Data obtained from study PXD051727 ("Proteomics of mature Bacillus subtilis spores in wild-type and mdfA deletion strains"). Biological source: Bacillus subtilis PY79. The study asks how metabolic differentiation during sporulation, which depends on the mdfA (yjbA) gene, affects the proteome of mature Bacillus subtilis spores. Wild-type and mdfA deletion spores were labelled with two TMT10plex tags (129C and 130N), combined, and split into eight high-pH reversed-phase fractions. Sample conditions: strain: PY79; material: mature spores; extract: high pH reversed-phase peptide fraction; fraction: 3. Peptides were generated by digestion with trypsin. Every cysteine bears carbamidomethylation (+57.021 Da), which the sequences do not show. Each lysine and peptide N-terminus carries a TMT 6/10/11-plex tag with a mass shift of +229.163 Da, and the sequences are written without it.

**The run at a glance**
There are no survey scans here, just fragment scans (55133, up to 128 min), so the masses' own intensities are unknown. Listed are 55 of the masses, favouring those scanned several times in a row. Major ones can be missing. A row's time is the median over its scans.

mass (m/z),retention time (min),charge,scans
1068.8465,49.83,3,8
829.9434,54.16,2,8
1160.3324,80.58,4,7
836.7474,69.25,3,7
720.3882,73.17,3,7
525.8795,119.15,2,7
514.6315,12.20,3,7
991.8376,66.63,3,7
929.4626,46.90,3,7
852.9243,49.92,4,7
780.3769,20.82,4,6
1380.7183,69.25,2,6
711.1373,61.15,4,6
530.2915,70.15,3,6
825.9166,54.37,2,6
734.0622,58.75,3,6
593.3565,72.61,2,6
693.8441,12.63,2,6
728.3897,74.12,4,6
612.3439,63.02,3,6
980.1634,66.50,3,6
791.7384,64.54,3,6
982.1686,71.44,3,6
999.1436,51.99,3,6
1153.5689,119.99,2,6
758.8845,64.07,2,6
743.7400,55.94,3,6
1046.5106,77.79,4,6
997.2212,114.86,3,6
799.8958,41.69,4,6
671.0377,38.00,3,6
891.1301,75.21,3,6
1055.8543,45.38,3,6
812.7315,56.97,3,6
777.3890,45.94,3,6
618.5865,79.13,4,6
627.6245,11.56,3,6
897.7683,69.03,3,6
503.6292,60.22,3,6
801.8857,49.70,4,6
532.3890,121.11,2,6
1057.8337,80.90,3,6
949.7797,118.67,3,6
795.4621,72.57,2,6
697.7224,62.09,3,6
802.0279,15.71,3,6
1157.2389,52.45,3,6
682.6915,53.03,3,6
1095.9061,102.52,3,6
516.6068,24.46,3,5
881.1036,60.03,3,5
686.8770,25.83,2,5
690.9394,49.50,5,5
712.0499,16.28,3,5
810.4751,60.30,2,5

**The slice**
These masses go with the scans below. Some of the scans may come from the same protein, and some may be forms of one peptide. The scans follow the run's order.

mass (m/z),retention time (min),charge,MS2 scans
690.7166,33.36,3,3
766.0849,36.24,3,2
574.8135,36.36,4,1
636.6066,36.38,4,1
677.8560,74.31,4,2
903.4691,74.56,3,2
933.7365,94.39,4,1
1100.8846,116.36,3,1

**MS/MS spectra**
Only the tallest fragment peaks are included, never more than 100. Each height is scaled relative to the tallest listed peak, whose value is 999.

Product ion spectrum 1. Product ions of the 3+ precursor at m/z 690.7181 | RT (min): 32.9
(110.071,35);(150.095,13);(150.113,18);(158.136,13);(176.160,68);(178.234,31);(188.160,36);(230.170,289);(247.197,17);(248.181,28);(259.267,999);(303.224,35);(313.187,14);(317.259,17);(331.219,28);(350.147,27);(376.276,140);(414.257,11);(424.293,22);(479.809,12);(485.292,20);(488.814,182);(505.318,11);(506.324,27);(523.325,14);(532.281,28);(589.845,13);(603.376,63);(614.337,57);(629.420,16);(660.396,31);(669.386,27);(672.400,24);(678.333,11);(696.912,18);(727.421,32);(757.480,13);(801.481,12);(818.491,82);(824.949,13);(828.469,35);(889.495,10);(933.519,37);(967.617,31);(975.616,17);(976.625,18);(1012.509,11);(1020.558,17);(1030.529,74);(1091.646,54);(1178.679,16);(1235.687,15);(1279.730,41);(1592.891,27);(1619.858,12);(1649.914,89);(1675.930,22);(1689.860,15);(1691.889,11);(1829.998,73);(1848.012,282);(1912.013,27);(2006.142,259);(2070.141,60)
Matched peaks:
* 376.276 = y1
* 424.293 = y3++
* 976.625 = y4
* 488.814 = y4++
* 1091.646 = y5
* 1178.679 = y6
* 589.845 = y6++
* 1279.730 = y7
* 696.912 = y8++
* 1592.891 = y10
* 331.219 = b1
* 678.333 = b4
* 479.809 = y4-H2O++
* 1675.930 = y11-CH4SO
* 414.257 = b2-CH4SO
* 485.292 = b3-CH4SO
* 614.337 = b4-CH4SO
* 727.421 = b5-CH4SO
* 828.469 = b6-CH4SO
* 1030.529 = b8-CH4SO
* 303.224 = a1
* 669.386 = precursor-CH4SO+++
* 2070.141 = precursor
* 230.170 = tag ion
Best hit: TM(+15.99)AELTSDEKNK, 99%

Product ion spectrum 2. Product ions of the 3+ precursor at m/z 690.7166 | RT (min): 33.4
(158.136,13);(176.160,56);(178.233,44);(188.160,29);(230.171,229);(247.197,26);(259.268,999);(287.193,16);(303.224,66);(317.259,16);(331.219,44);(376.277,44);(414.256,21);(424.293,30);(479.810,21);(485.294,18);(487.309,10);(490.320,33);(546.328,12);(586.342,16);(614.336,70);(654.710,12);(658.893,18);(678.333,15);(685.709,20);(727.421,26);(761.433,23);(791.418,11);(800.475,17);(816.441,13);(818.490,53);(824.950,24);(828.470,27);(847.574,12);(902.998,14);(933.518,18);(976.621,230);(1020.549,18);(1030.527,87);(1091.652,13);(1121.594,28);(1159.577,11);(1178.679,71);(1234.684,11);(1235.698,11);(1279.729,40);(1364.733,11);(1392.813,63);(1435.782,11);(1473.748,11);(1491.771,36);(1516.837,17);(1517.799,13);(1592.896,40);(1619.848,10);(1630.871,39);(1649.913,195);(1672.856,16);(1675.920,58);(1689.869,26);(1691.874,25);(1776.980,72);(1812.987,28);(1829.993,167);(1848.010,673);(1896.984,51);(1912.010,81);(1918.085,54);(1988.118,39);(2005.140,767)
The same precursor as scan 1. Shared peaks include that scan's b4, y1, y3++, y4, y5, y6, y7 and y10.
Matched peaks:
* 376.277 = y1
* 490.320 = y2
* 847.574 = y3
* 424.293 = y3++
* 976.621 = y4
* 1091.652 = y5
* 546.328 = y5++
* 1178.679 = y6
* 1279.729 = y7
* 1392.813 = y8
* 761.433 = y9++
* 1592.896 = y10
* 331.219 = b1
* 678.333 = b4
* 791.418 = b5
* 479.810 = y4-H2O++
* 414.256 = b2-CH4SO
* 485.294 = b3-CH4SO
* 614.336 = b4-CH4SO
* 727.421 = b5-CH4SO
* 828.470 = b6-CH4SO
* 1030.527 = b8-CH4SO
* 1159.577 = b9-CH4SO
* 1516.837 = b10-CH4SO
* 1630.871 = b11-CH4SO
* 303.224 = a1
* 230.171 = tag ion
Best hit: TM(+15.99)AELTSDEKNK, 90%

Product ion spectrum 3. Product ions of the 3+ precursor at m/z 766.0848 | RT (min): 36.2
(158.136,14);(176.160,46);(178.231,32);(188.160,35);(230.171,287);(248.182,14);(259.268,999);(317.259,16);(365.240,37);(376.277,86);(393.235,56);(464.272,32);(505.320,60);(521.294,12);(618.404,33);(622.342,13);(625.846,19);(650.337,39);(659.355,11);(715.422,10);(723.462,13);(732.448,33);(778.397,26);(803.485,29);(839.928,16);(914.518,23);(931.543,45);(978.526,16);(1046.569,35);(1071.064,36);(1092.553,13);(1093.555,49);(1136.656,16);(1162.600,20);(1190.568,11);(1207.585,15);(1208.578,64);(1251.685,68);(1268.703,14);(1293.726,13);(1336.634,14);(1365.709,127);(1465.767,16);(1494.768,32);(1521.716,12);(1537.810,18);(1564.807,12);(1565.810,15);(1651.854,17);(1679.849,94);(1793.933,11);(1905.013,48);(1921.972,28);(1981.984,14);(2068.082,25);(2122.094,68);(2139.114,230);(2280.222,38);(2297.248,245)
Matched peaks:
* 376.277 = y1
* 505.320 = y2
* 618.404 = y3
* 732.448 = y4
* 803.485 = y5
* 931.543 = y6
* 1046.569 = y7
* 393.235 = b1
* 464.272 = b2
* 521.294 = b3
* 650.337 = b4
* 778.397 = b5
* 625.846 = b7++
* 1365.709 = b8
* 1564.807 = b10
* 839.928 = b11++
* 715.422 = y4-NH3
* 914.518 = y6-NH3
* 365.240 = a1
* 622.342 = a4
* 230.171 = tag ion
* 1565.810 = b10 iso1
Best hit: YAGEQKDDQANIEK, 99%

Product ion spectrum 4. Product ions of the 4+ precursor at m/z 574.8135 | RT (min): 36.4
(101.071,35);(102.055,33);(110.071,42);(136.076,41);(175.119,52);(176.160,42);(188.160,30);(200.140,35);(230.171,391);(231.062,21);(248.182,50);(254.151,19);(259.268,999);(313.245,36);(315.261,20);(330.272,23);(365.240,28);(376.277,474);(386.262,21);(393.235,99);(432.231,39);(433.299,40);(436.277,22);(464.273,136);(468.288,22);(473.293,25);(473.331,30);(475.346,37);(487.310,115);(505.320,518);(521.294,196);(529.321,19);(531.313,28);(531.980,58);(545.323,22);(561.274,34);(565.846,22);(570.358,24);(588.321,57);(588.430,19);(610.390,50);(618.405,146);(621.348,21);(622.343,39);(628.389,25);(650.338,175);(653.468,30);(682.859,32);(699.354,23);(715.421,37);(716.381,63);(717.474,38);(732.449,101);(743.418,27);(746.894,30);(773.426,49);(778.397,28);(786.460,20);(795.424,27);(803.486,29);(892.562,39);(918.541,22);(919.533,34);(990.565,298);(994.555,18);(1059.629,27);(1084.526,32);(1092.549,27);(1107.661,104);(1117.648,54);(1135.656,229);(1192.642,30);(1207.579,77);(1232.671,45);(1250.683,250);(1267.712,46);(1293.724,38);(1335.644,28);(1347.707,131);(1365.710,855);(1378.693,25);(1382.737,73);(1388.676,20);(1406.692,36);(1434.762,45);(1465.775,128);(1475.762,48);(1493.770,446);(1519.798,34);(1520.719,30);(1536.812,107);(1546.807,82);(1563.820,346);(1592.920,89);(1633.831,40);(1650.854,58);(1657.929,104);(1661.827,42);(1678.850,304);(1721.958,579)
Same neutral mass as scan 3, at another charge and at about the same time. Shared peaks include scan 3's b4, b5, b8, y1, y2, y3, y4 and y5.
Matched peaks:
* 376.277 = y1
* 505.320 = y2
* 618.405 = y3
* 732.449 = y4
* 803.486 = y5
* 393.235 = b1
* 464.273 = b2
* 521.294 = b3
* 650.338 = b4
* 778.397 = b5
* 1135.656 = b6
* 1250.683 = b7
* 1365.710 = b8
* 1493.770 = b9
* 1678.850 = b11
* 487.310 = y2-H2O
* 715.421 = y4-NH3
* 786.460 = y5-NH3
* 1117.648 = b6-H2O
* 1232.671 = b7-H2O
* 1347.707 = b8-H2O
* 1475.762 = b9-H2O
* 1546.807 = b10-H2O
* 1661.827 = b11-NH3
* 365.240 = a1
* 436.277 = a2
* 622.343 = a4
* 1107.661 = a6
* 1465.775 = a9
* 1650.854 = a11
* 231.062 = internal DD
* 473.293 = internal KD
* 588.321 = internal KDD
* 716.381 = internal QKDD
* 101.071 = Imm-Q
* 102.055 = Imm-E
* 136.076 = Imm-Y
* 230.171 = tag ion
Best hit: YAGEQKDDQANIEK, 99%

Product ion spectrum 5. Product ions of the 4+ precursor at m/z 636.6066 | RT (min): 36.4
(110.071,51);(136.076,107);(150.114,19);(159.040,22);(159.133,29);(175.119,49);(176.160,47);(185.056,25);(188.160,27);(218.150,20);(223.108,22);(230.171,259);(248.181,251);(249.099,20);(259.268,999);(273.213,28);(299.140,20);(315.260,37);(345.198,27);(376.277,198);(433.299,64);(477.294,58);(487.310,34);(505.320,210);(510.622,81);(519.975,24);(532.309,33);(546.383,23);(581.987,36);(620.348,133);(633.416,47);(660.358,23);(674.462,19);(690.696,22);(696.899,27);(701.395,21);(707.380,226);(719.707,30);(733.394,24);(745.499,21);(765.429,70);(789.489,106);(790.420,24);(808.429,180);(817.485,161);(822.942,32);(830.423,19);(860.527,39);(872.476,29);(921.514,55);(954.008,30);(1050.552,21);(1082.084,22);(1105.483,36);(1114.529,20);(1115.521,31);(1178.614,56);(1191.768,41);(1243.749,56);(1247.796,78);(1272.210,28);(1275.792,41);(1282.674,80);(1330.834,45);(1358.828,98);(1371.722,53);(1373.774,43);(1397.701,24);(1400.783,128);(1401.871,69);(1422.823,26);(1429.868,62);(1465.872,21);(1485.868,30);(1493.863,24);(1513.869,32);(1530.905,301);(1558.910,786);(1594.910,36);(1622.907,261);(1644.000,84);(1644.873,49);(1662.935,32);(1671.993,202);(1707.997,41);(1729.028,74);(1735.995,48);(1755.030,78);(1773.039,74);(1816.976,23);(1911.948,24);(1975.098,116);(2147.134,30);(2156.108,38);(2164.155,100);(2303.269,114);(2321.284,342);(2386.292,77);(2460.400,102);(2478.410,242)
Matched peaks:
* 376.277 = y1
* 505.320 = y2
* 620.348 = y3
* 707.380 = y4
* 808.429 = y5
* 921.514 = y6
* 1050.552 = y7
* 345.198 = b1
* 817.485 = b3
* 1275.792 = b5
* 1422.823 = b6
* 1493.863 = b7
* 1622.907 = b8
* 1735.995 = b9
* 487.310 = y2-H2O
* 790.420 = y5-H2O
* 1662.935 = y11-CH4SO
* 1358.828 = b6-CH4SO
* 1429.868 = b7-CH4SO
* 1558.910 = b8-CH4SO
* 1671.993 = b9-CH4SO
* 1773.039 = b10-CH4SO
* 1975.098 = b12-CH4SO
* 674.462 = a2
* 789.489 = a3
* 1247.796 = a5
* 1465.872 = a7
* 1594.910 = a8
* 1707.997 = a9
* 1272.210 = precursor++
* 230.171 = tag ion
Best hit: DKDKTM(+15.99)AELTSDEK, 99%

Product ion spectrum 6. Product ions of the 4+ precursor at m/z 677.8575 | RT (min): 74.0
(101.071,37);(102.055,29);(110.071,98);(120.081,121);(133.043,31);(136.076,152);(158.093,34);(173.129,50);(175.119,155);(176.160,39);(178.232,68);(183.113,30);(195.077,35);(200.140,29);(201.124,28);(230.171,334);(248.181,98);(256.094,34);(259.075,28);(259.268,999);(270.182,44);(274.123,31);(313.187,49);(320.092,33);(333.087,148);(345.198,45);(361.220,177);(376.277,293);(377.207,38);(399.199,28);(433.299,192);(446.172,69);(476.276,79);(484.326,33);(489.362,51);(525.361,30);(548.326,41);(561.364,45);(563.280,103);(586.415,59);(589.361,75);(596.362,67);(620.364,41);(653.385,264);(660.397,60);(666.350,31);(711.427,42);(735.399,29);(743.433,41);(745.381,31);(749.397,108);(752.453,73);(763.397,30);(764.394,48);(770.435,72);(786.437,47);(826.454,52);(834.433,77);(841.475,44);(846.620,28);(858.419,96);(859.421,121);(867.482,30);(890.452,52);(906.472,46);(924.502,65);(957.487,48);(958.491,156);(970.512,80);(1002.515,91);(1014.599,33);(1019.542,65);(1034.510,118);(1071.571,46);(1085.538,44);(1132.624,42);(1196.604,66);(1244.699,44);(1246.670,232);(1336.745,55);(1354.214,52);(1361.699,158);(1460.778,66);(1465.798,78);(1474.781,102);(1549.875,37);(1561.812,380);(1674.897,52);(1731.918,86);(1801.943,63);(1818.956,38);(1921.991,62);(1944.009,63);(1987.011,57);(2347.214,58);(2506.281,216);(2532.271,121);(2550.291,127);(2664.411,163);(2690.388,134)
Matched peaks:
* 175.119 = y1
* 749.397 = y7
* 1019.542 = y10
* 1132.624 = y11
* 1246.670 = y12
* 1361.699 = y13
* 1474.781 = y14
* 1561.812 = y15
* 1674.897 = y16
* 1731.918 = y17
* 1818.956 = y18
* 377.207 = b1
* 476.276 = b2
* 589.361 = b3
* 660.397 = b4
* 890.452 = b6
* 1034.510 = b8
* 158.093 = y1-NH3
* 1002.515 = y10-NH3
* 958.491 = y19-H2O++
* 525.361 = b3-CH4SO
* 711.427 = b5-CH4SO
* 826.454 = b6-CH4SO
* 970.512 = b8-CH4SO
* 561.364 = a3
* 136.076 = Imm-Y
* 230.171 = tag ion
Best hit: M(+15.99)VIADDSGLSIDNLGGRPGVYSAR, 90%

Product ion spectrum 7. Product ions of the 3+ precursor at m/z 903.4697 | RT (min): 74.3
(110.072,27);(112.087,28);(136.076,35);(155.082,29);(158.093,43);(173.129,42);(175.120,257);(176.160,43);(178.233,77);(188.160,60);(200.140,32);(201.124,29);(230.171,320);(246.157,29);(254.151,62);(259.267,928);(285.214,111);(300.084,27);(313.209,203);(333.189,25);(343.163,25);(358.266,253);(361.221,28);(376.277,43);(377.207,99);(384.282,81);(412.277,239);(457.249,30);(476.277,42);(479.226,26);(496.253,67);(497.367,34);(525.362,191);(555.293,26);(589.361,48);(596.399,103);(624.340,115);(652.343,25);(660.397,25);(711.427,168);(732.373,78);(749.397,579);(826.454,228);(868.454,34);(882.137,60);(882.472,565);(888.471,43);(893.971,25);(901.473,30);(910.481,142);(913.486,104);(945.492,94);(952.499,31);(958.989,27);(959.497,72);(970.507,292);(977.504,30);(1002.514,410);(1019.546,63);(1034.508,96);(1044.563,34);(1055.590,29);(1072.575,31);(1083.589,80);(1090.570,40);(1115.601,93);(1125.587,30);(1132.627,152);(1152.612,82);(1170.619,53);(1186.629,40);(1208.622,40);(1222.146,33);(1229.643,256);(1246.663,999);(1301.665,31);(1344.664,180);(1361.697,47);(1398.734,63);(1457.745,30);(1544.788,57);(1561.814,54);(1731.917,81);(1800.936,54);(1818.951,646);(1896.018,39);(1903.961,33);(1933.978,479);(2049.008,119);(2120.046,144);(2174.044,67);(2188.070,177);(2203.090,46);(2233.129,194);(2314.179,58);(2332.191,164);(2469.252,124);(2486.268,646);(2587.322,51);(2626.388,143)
Same neutral mass as scan 6, at another charge and at about the same time. Recurring here: that scan's y7, y10, y11, y12, y13, y15, y17 and y18.
Matched peaks:
* 175.120 = y1
* 246.157 = y2
* 333.189 = y3
* 496.253 = y4
* 652.343 = y6
* 749.397 = y7
* 1019.546 = y10
* 1132.627 = y11
* 1246.663 = y12
* 1361.697 = y13
* 1561.814 = y15
* 1731.917 = y17
* 1818.951 = y18
* 1933.978 = y19
* 2049.008 = y20
* 2120.046 = y21
* 2233.129 = y22
* 2332.191 = y23
* 377.207 = b1
* 476.277 = b2
* 589.361 = b3
* 660.397 = b4
* 1034.508 = b8
* 158.093 = y1-NH3
* 479.226 = y4-NH3
* 732.373 = y7-NH3
* 888.471 = y8-NH3
* 945.492 = y9-NH3
* 1002.514 = y10-NH3
* 1115.601 = y11-NH3
* 1229.643 = y12-NH3
* 1344.664 = y13-NH3
* 1457.745 = y14-NH3
* 1544.788 = y15-NH3
* 1800.936 = y18-H2O
* 901.473 = y18-NH3++
* 958.989 = y19-NH3++
* 2314.179 = y23-H2O
* 412.277 = b2-CH4SO
* 525.362 = b3-CH4SO
* 596.399 = b4-CH4SO
* 711.427 = b5-CH4SO
* 826.454 = b6-CH4SO
* 913.486 = b7-CH4SO
* 970.507 = b8-CH4SO
* 1083.589 = b9-CH4SO
* 1170.619 = b10-CH4SO
* 1398.734 = b12-CH4SO
* 1896.018 = b17-CH4SO
* 882.137 = precursor-CH4SO+++
* 155.082 = internal PG
* 173.129 = internal LS-CO
* 201.124 = internal LS
* 254.151 = internal PGV
* 343.163 = internal IDN
* 112.087 = Imm-R-NH3
* 136.076 = Imm-Y
* 230.171 = tag ion
Best hit: M(+15.99)VIADDSGLSIDNLGGRPGVYSAR, 99%

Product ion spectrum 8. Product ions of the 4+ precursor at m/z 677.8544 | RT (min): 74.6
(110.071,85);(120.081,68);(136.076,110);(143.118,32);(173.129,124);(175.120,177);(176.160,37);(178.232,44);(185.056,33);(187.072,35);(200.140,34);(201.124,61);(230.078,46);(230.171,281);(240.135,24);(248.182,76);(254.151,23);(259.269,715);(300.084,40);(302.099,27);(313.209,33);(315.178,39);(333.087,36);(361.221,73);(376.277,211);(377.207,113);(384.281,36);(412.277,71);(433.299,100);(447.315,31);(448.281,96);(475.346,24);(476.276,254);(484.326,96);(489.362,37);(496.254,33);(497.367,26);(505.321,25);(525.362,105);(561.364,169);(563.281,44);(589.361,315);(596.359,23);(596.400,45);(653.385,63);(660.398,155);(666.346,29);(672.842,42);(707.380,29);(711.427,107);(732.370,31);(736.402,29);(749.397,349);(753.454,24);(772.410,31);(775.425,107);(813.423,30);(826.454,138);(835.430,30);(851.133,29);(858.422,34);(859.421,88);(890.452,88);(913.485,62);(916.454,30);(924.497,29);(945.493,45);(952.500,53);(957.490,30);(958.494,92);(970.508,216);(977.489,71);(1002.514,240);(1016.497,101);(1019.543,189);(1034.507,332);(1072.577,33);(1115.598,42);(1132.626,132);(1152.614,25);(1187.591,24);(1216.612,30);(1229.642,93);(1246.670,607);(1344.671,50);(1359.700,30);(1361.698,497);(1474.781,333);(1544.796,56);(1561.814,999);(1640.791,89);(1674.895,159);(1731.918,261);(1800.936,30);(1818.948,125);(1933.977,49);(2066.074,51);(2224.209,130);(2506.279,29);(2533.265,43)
The same neutral mass as scan 7, at another charge and at about the same time. Shared peaks include that scan's y10, y11, y12, y13, y15, y17, y18 and y19.
Matched peaks:
* 175.120 = y1
* 496.254 = y4
* 749.397 = y7
* 1019.543 = y10
* 1132.626 = y11
* 1246.670 = y12
* 1361.698 = y13
* 1474.781 = y14
* 1561.814 = y15
* 1674.895 = y16
* 1731.918 = y17
* 1818.948 = y18
* 1933.977 = y19
* 377.207 = b1
* 476.276 = b2
* 589.361 = b3
* 660.398 = b4
* 775.425 = b5
* 890.452 = b6
* 977.489 = b7
* 1034.507 = b8
* 315.178 = y3-H2O
* 732.370 = y7-NH3
* 945.493 = y9-NH3
* 1002.514 = y10-NH3
* 1115.598 = y11-NH3
* 1229.642 = y12-NH3
* 1344.671 = y13-NH3
* 672.842 = y13-NH3++
* 1544.796 = y15-NH3
* 772.410 = y15-H2O++
* 1800.936 = y18-H2O
* 958.494 = y19-H2O++
* 412.277 = b2-CH4SO
* 525.362 = b3-CH4SO
* 596.400 = b4-CH4SO
* 711.427 = b5-CH4SO
* 826.454 = b6-CH4SO
* 913.485 = b7-CH4SO
* 970.508 = b8-CH4SO
* 1016.497 = b8-H2O
* 1216.612 = b10-H2O
* 448.281 = a2
* 561.364 = a3
* 173.129 = internal LS-CO
* 187.072 = internal AD
* 201.124 = internal LS
* 230.078 = internal DN
* 254.151 = internal PGV
* 302.099 = internal ADD
* 136.076 = Imm-Y
* 230.171 = tag ion
Best hit: M(+15.99)VIADDSGLSIDNLGGRPGVYSAR, 99%

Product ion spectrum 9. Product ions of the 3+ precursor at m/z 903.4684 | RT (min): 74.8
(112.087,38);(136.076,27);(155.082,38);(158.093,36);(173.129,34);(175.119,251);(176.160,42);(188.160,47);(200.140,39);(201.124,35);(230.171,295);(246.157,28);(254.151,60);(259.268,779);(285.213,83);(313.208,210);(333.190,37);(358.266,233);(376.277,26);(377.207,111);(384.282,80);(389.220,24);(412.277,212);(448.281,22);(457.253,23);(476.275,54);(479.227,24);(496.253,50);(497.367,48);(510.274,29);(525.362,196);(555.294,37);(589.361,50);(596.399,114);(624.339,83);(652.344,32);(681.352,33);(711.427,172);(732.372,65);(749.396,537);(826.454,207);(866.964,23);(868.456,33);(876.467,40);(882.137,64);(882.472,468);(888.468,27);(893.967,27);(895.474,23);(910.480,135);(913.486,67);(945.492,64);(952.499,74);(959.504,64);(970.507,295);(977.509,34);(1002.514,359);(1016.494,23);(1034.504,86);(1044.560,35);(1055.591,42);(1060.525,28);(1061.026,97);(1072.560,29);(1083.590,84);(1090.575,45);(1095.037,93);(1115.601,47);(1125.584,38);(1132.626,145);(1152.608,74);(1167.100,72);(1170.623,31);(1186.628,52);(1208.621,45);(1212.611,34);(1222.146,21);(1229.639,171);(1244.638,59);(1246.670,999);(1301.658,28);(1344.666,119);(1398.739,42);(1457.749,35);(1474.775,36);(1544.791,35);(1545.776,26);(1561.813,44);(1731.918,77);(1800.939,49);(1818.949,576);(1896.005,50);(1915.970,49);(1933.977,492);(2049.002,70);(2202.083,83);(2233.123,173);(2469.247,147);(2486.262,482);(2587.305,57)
The same precursor as scan 7. Recurring here: that scan's y11, y12, y15, y17, y18, y19, y20 and y22.
Matched peaks:
* 175.119 = y1
* 246.157 = y2
* 333.190 = y3
* 496.253 = y4
* 652.344 = y6
* 749.396 = y7
* 510.274 = y10++
* 1132.626 = y11
* 1246.670 = y12
* 681.352 = y13++
* 1474.775 = y14
* 1561.813 = y15
* 1731.918 = y17
* 1818.949 = y18
* 1933.977 = y19
* 2049.002 = y20
* 1060.525 = y21++
* 2233.123 = y22
* 377.207 = b1
* 476.275 = b2
* 589.361 = b3
* 1034.504 = b8
* 158.093 = y1-NH3
* 479.227 = y4-NH3
* 732.372 = y7-NH3
* 888.468 = y8-NH3
* 945.492 = y9-NH3
* 1002.514 = y10-NH3
* 1115.601 = y11-NH3
* 1229.639 = y12-NH3
* 1344.666 = y13-NH3
* 1457.749 = y14-NH3
* 1544.791 = y15-NH3
* 1800.939 = y18-H2O
* 1915.970 = y19-H2O
* 412.277 = b2-CH4SO
* 525.362 = b3-CH4SO
* 596.399 = b4-CH4SO
* 711.427 = b5-CH4SO
* 826.454 = b6-CH4SO
* 913.486 = b7-CH4SO
* 970.507 = b8-CH4SO
* 1016.494 = b8-H2O
* 1083.590 = b9-CH4SO
* 1170.623 = b10-CH4SO
* 1398.739 = b12-CH4SO
* 1896.005 = b17-CH4SO
* 448.281 = a2
* 882.137 = precursor-CH4SO+++
* 155.082 = internal PG
* 173.129 = internal LS-CO
* 201.124 = internal LS
* 254.151 = internal PGV
* 112.087 = Imm-R-NH3
* 136.076 = Imm-Y
* 230.171 = tag ion
Best hit: M(+15.99)VIADDSGLSIDNLGGRPGVYSAR, 99%

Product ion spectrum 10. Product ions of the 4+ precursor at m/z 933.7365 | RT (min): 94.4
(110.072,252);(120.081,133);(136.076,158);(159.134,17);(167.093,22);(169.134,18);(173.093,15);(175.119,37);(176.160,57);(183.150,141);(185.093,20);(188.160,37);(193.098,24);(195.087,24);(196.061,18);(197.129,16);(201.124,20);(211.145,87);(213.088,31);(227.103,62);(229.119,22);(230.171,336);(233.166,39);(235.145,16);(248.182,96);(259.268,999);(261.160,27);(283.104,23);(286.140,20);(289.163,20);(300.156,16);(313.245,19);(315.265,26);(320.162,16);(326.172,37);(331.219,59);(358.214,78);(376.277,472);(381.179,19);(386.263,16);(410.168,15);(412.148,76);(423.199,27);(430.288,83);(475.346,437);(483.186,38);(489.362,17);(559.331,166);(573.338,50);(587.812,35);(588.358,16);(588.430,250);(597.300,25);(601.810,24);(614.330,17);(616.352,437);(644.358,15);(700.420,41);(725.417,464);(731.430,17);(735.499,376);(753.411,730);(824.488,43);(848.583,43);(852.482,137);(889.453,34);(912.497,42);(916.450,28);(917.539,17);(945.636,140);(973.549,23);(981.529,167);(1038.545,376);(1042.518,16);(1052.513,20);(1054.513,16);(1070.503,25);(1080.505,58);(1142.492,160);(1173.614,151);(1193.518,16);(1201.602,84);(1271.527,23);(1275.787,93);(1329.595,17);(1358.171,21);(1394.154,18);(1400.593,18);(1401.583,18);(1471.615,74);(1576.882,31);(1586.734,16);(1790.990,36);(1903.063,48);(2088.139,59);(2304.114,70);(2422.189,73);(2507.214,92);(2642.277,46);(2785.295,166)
Matched peaks:
* 376.277 = y1
* 475.346 = y2
* 588.430 = y3
* 735.499 = y4
* 848.583 = y5
* 945.636 = y6
* 331.219 = b1
* 430.288 = b2
* 559.331 = b3
* 616.352 = b4
* 753.411 = b5
* 852.482 = b6
* 981.529 = b7
* 1038.545 = b8
* 1201.602 = b9
* 2507.214 = b21
* 2785.295 = b23
* 588.358 = a4
* 725.417 = a5
* 824.488 = a6
* 1173.614 = a9
* 167.093 = internal GH-CO
* 183.150 = internal PI-CO
* 185.093 = internal DP-CO
* 195.087 = internal GH
* 201.124 = internal VE-CO
* 211.145 = internal PI
* 213.088 = internal DP
* 227.103 = internal EP
* 229.119 = internal VE
* 233.166 = internal IF-CO
* 261.160 = internal IF
* 286.140 = internal VEG
* 326.172 = internal DPI
* 358.214 = internal PIF
* 423.199 = internal VEGH
* 483.186 = internal FGYD
* 110.072 = Imm-H
* 120.081 = Imm-F
* 136.076 = Imm-Y
* 230.171 = tag ion
Best hit: TVEGHVEGYIAEEPRGEYGFGYDPIFIVK isolated at M+2, 99%

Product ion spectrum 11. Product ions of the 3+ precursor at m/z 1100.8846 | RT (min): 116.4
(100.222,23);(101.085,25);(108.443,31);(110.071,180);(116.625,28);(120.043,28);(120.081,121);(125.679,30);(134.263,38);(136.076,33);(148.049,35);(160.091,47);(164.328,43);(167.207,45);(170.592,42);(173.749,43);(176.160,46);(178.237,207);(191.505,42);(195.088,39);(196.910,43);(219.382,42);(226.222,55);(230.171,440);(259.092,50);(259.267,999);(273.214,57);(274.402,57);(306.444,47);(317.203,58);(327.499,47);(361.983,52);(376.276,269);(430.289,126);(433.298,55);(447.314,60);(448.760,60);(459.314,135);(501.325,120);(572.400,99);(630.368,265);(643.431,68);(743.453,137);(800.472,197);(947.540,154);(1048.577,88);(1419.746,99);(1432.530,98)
Matched peaks:
* 376.276 = y1
* 317.203 = b1
* 430.289 = b2
* 501.325 = b3
* 630.368 = b4
* 743.453 = b5
* 800.472 = b6
* 947.540 = b7
* 1419.746 = b11
* 459.314 = y2-CH4SO
* 572.400 = y3-CH4SO
* 643.431 = y4-CH4SO
* 110.071 = Imm-H
* 120.081 = Imm-F
* 230.171 = tag ion
Best hit: SLAEIGFTEEIEETGHTFEENAIM(+15.99)K isolated at M+1, 85%

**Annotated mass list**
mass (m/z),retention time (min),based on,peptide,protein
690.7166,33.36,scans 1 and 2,TM(+15.99)AELTSDEKNK,ysnA
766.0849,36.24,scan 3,YAGEQKDDQANIEK,ysnA
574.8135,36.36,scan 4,YAGEQKDDQANIEK,ysnA
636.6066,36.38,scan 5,DKDKTM(+15.99)AELTSDEK,ysnA
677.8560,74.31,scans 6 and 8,M(+15.99)VIADDSGLSIDNLGGRPGVYSAR,ysnA
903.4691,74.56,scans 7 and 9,M(+15.99)VIADDSGLSIDNLGGRPGVYSAR,ysnA
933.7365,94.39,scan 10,TVEGHVEGYIAEEPRGEYGFGYDPIFIVK isolated at M+2,ysnA
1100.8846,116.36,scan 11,SLAEIGFTEEIEETGHTFEENAIM(+15.99)K isolated at M+1,ysnA

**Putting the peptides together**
- Scans 1, 2, 3, 4, 5, 6, 7, 8, 9, 10 and 11: 6 peptides of dITP/XTP pyrophosphatase (ysnA, P94558). These scans cover residues 33-57, 68-105 and 137-181 of its 198 residues.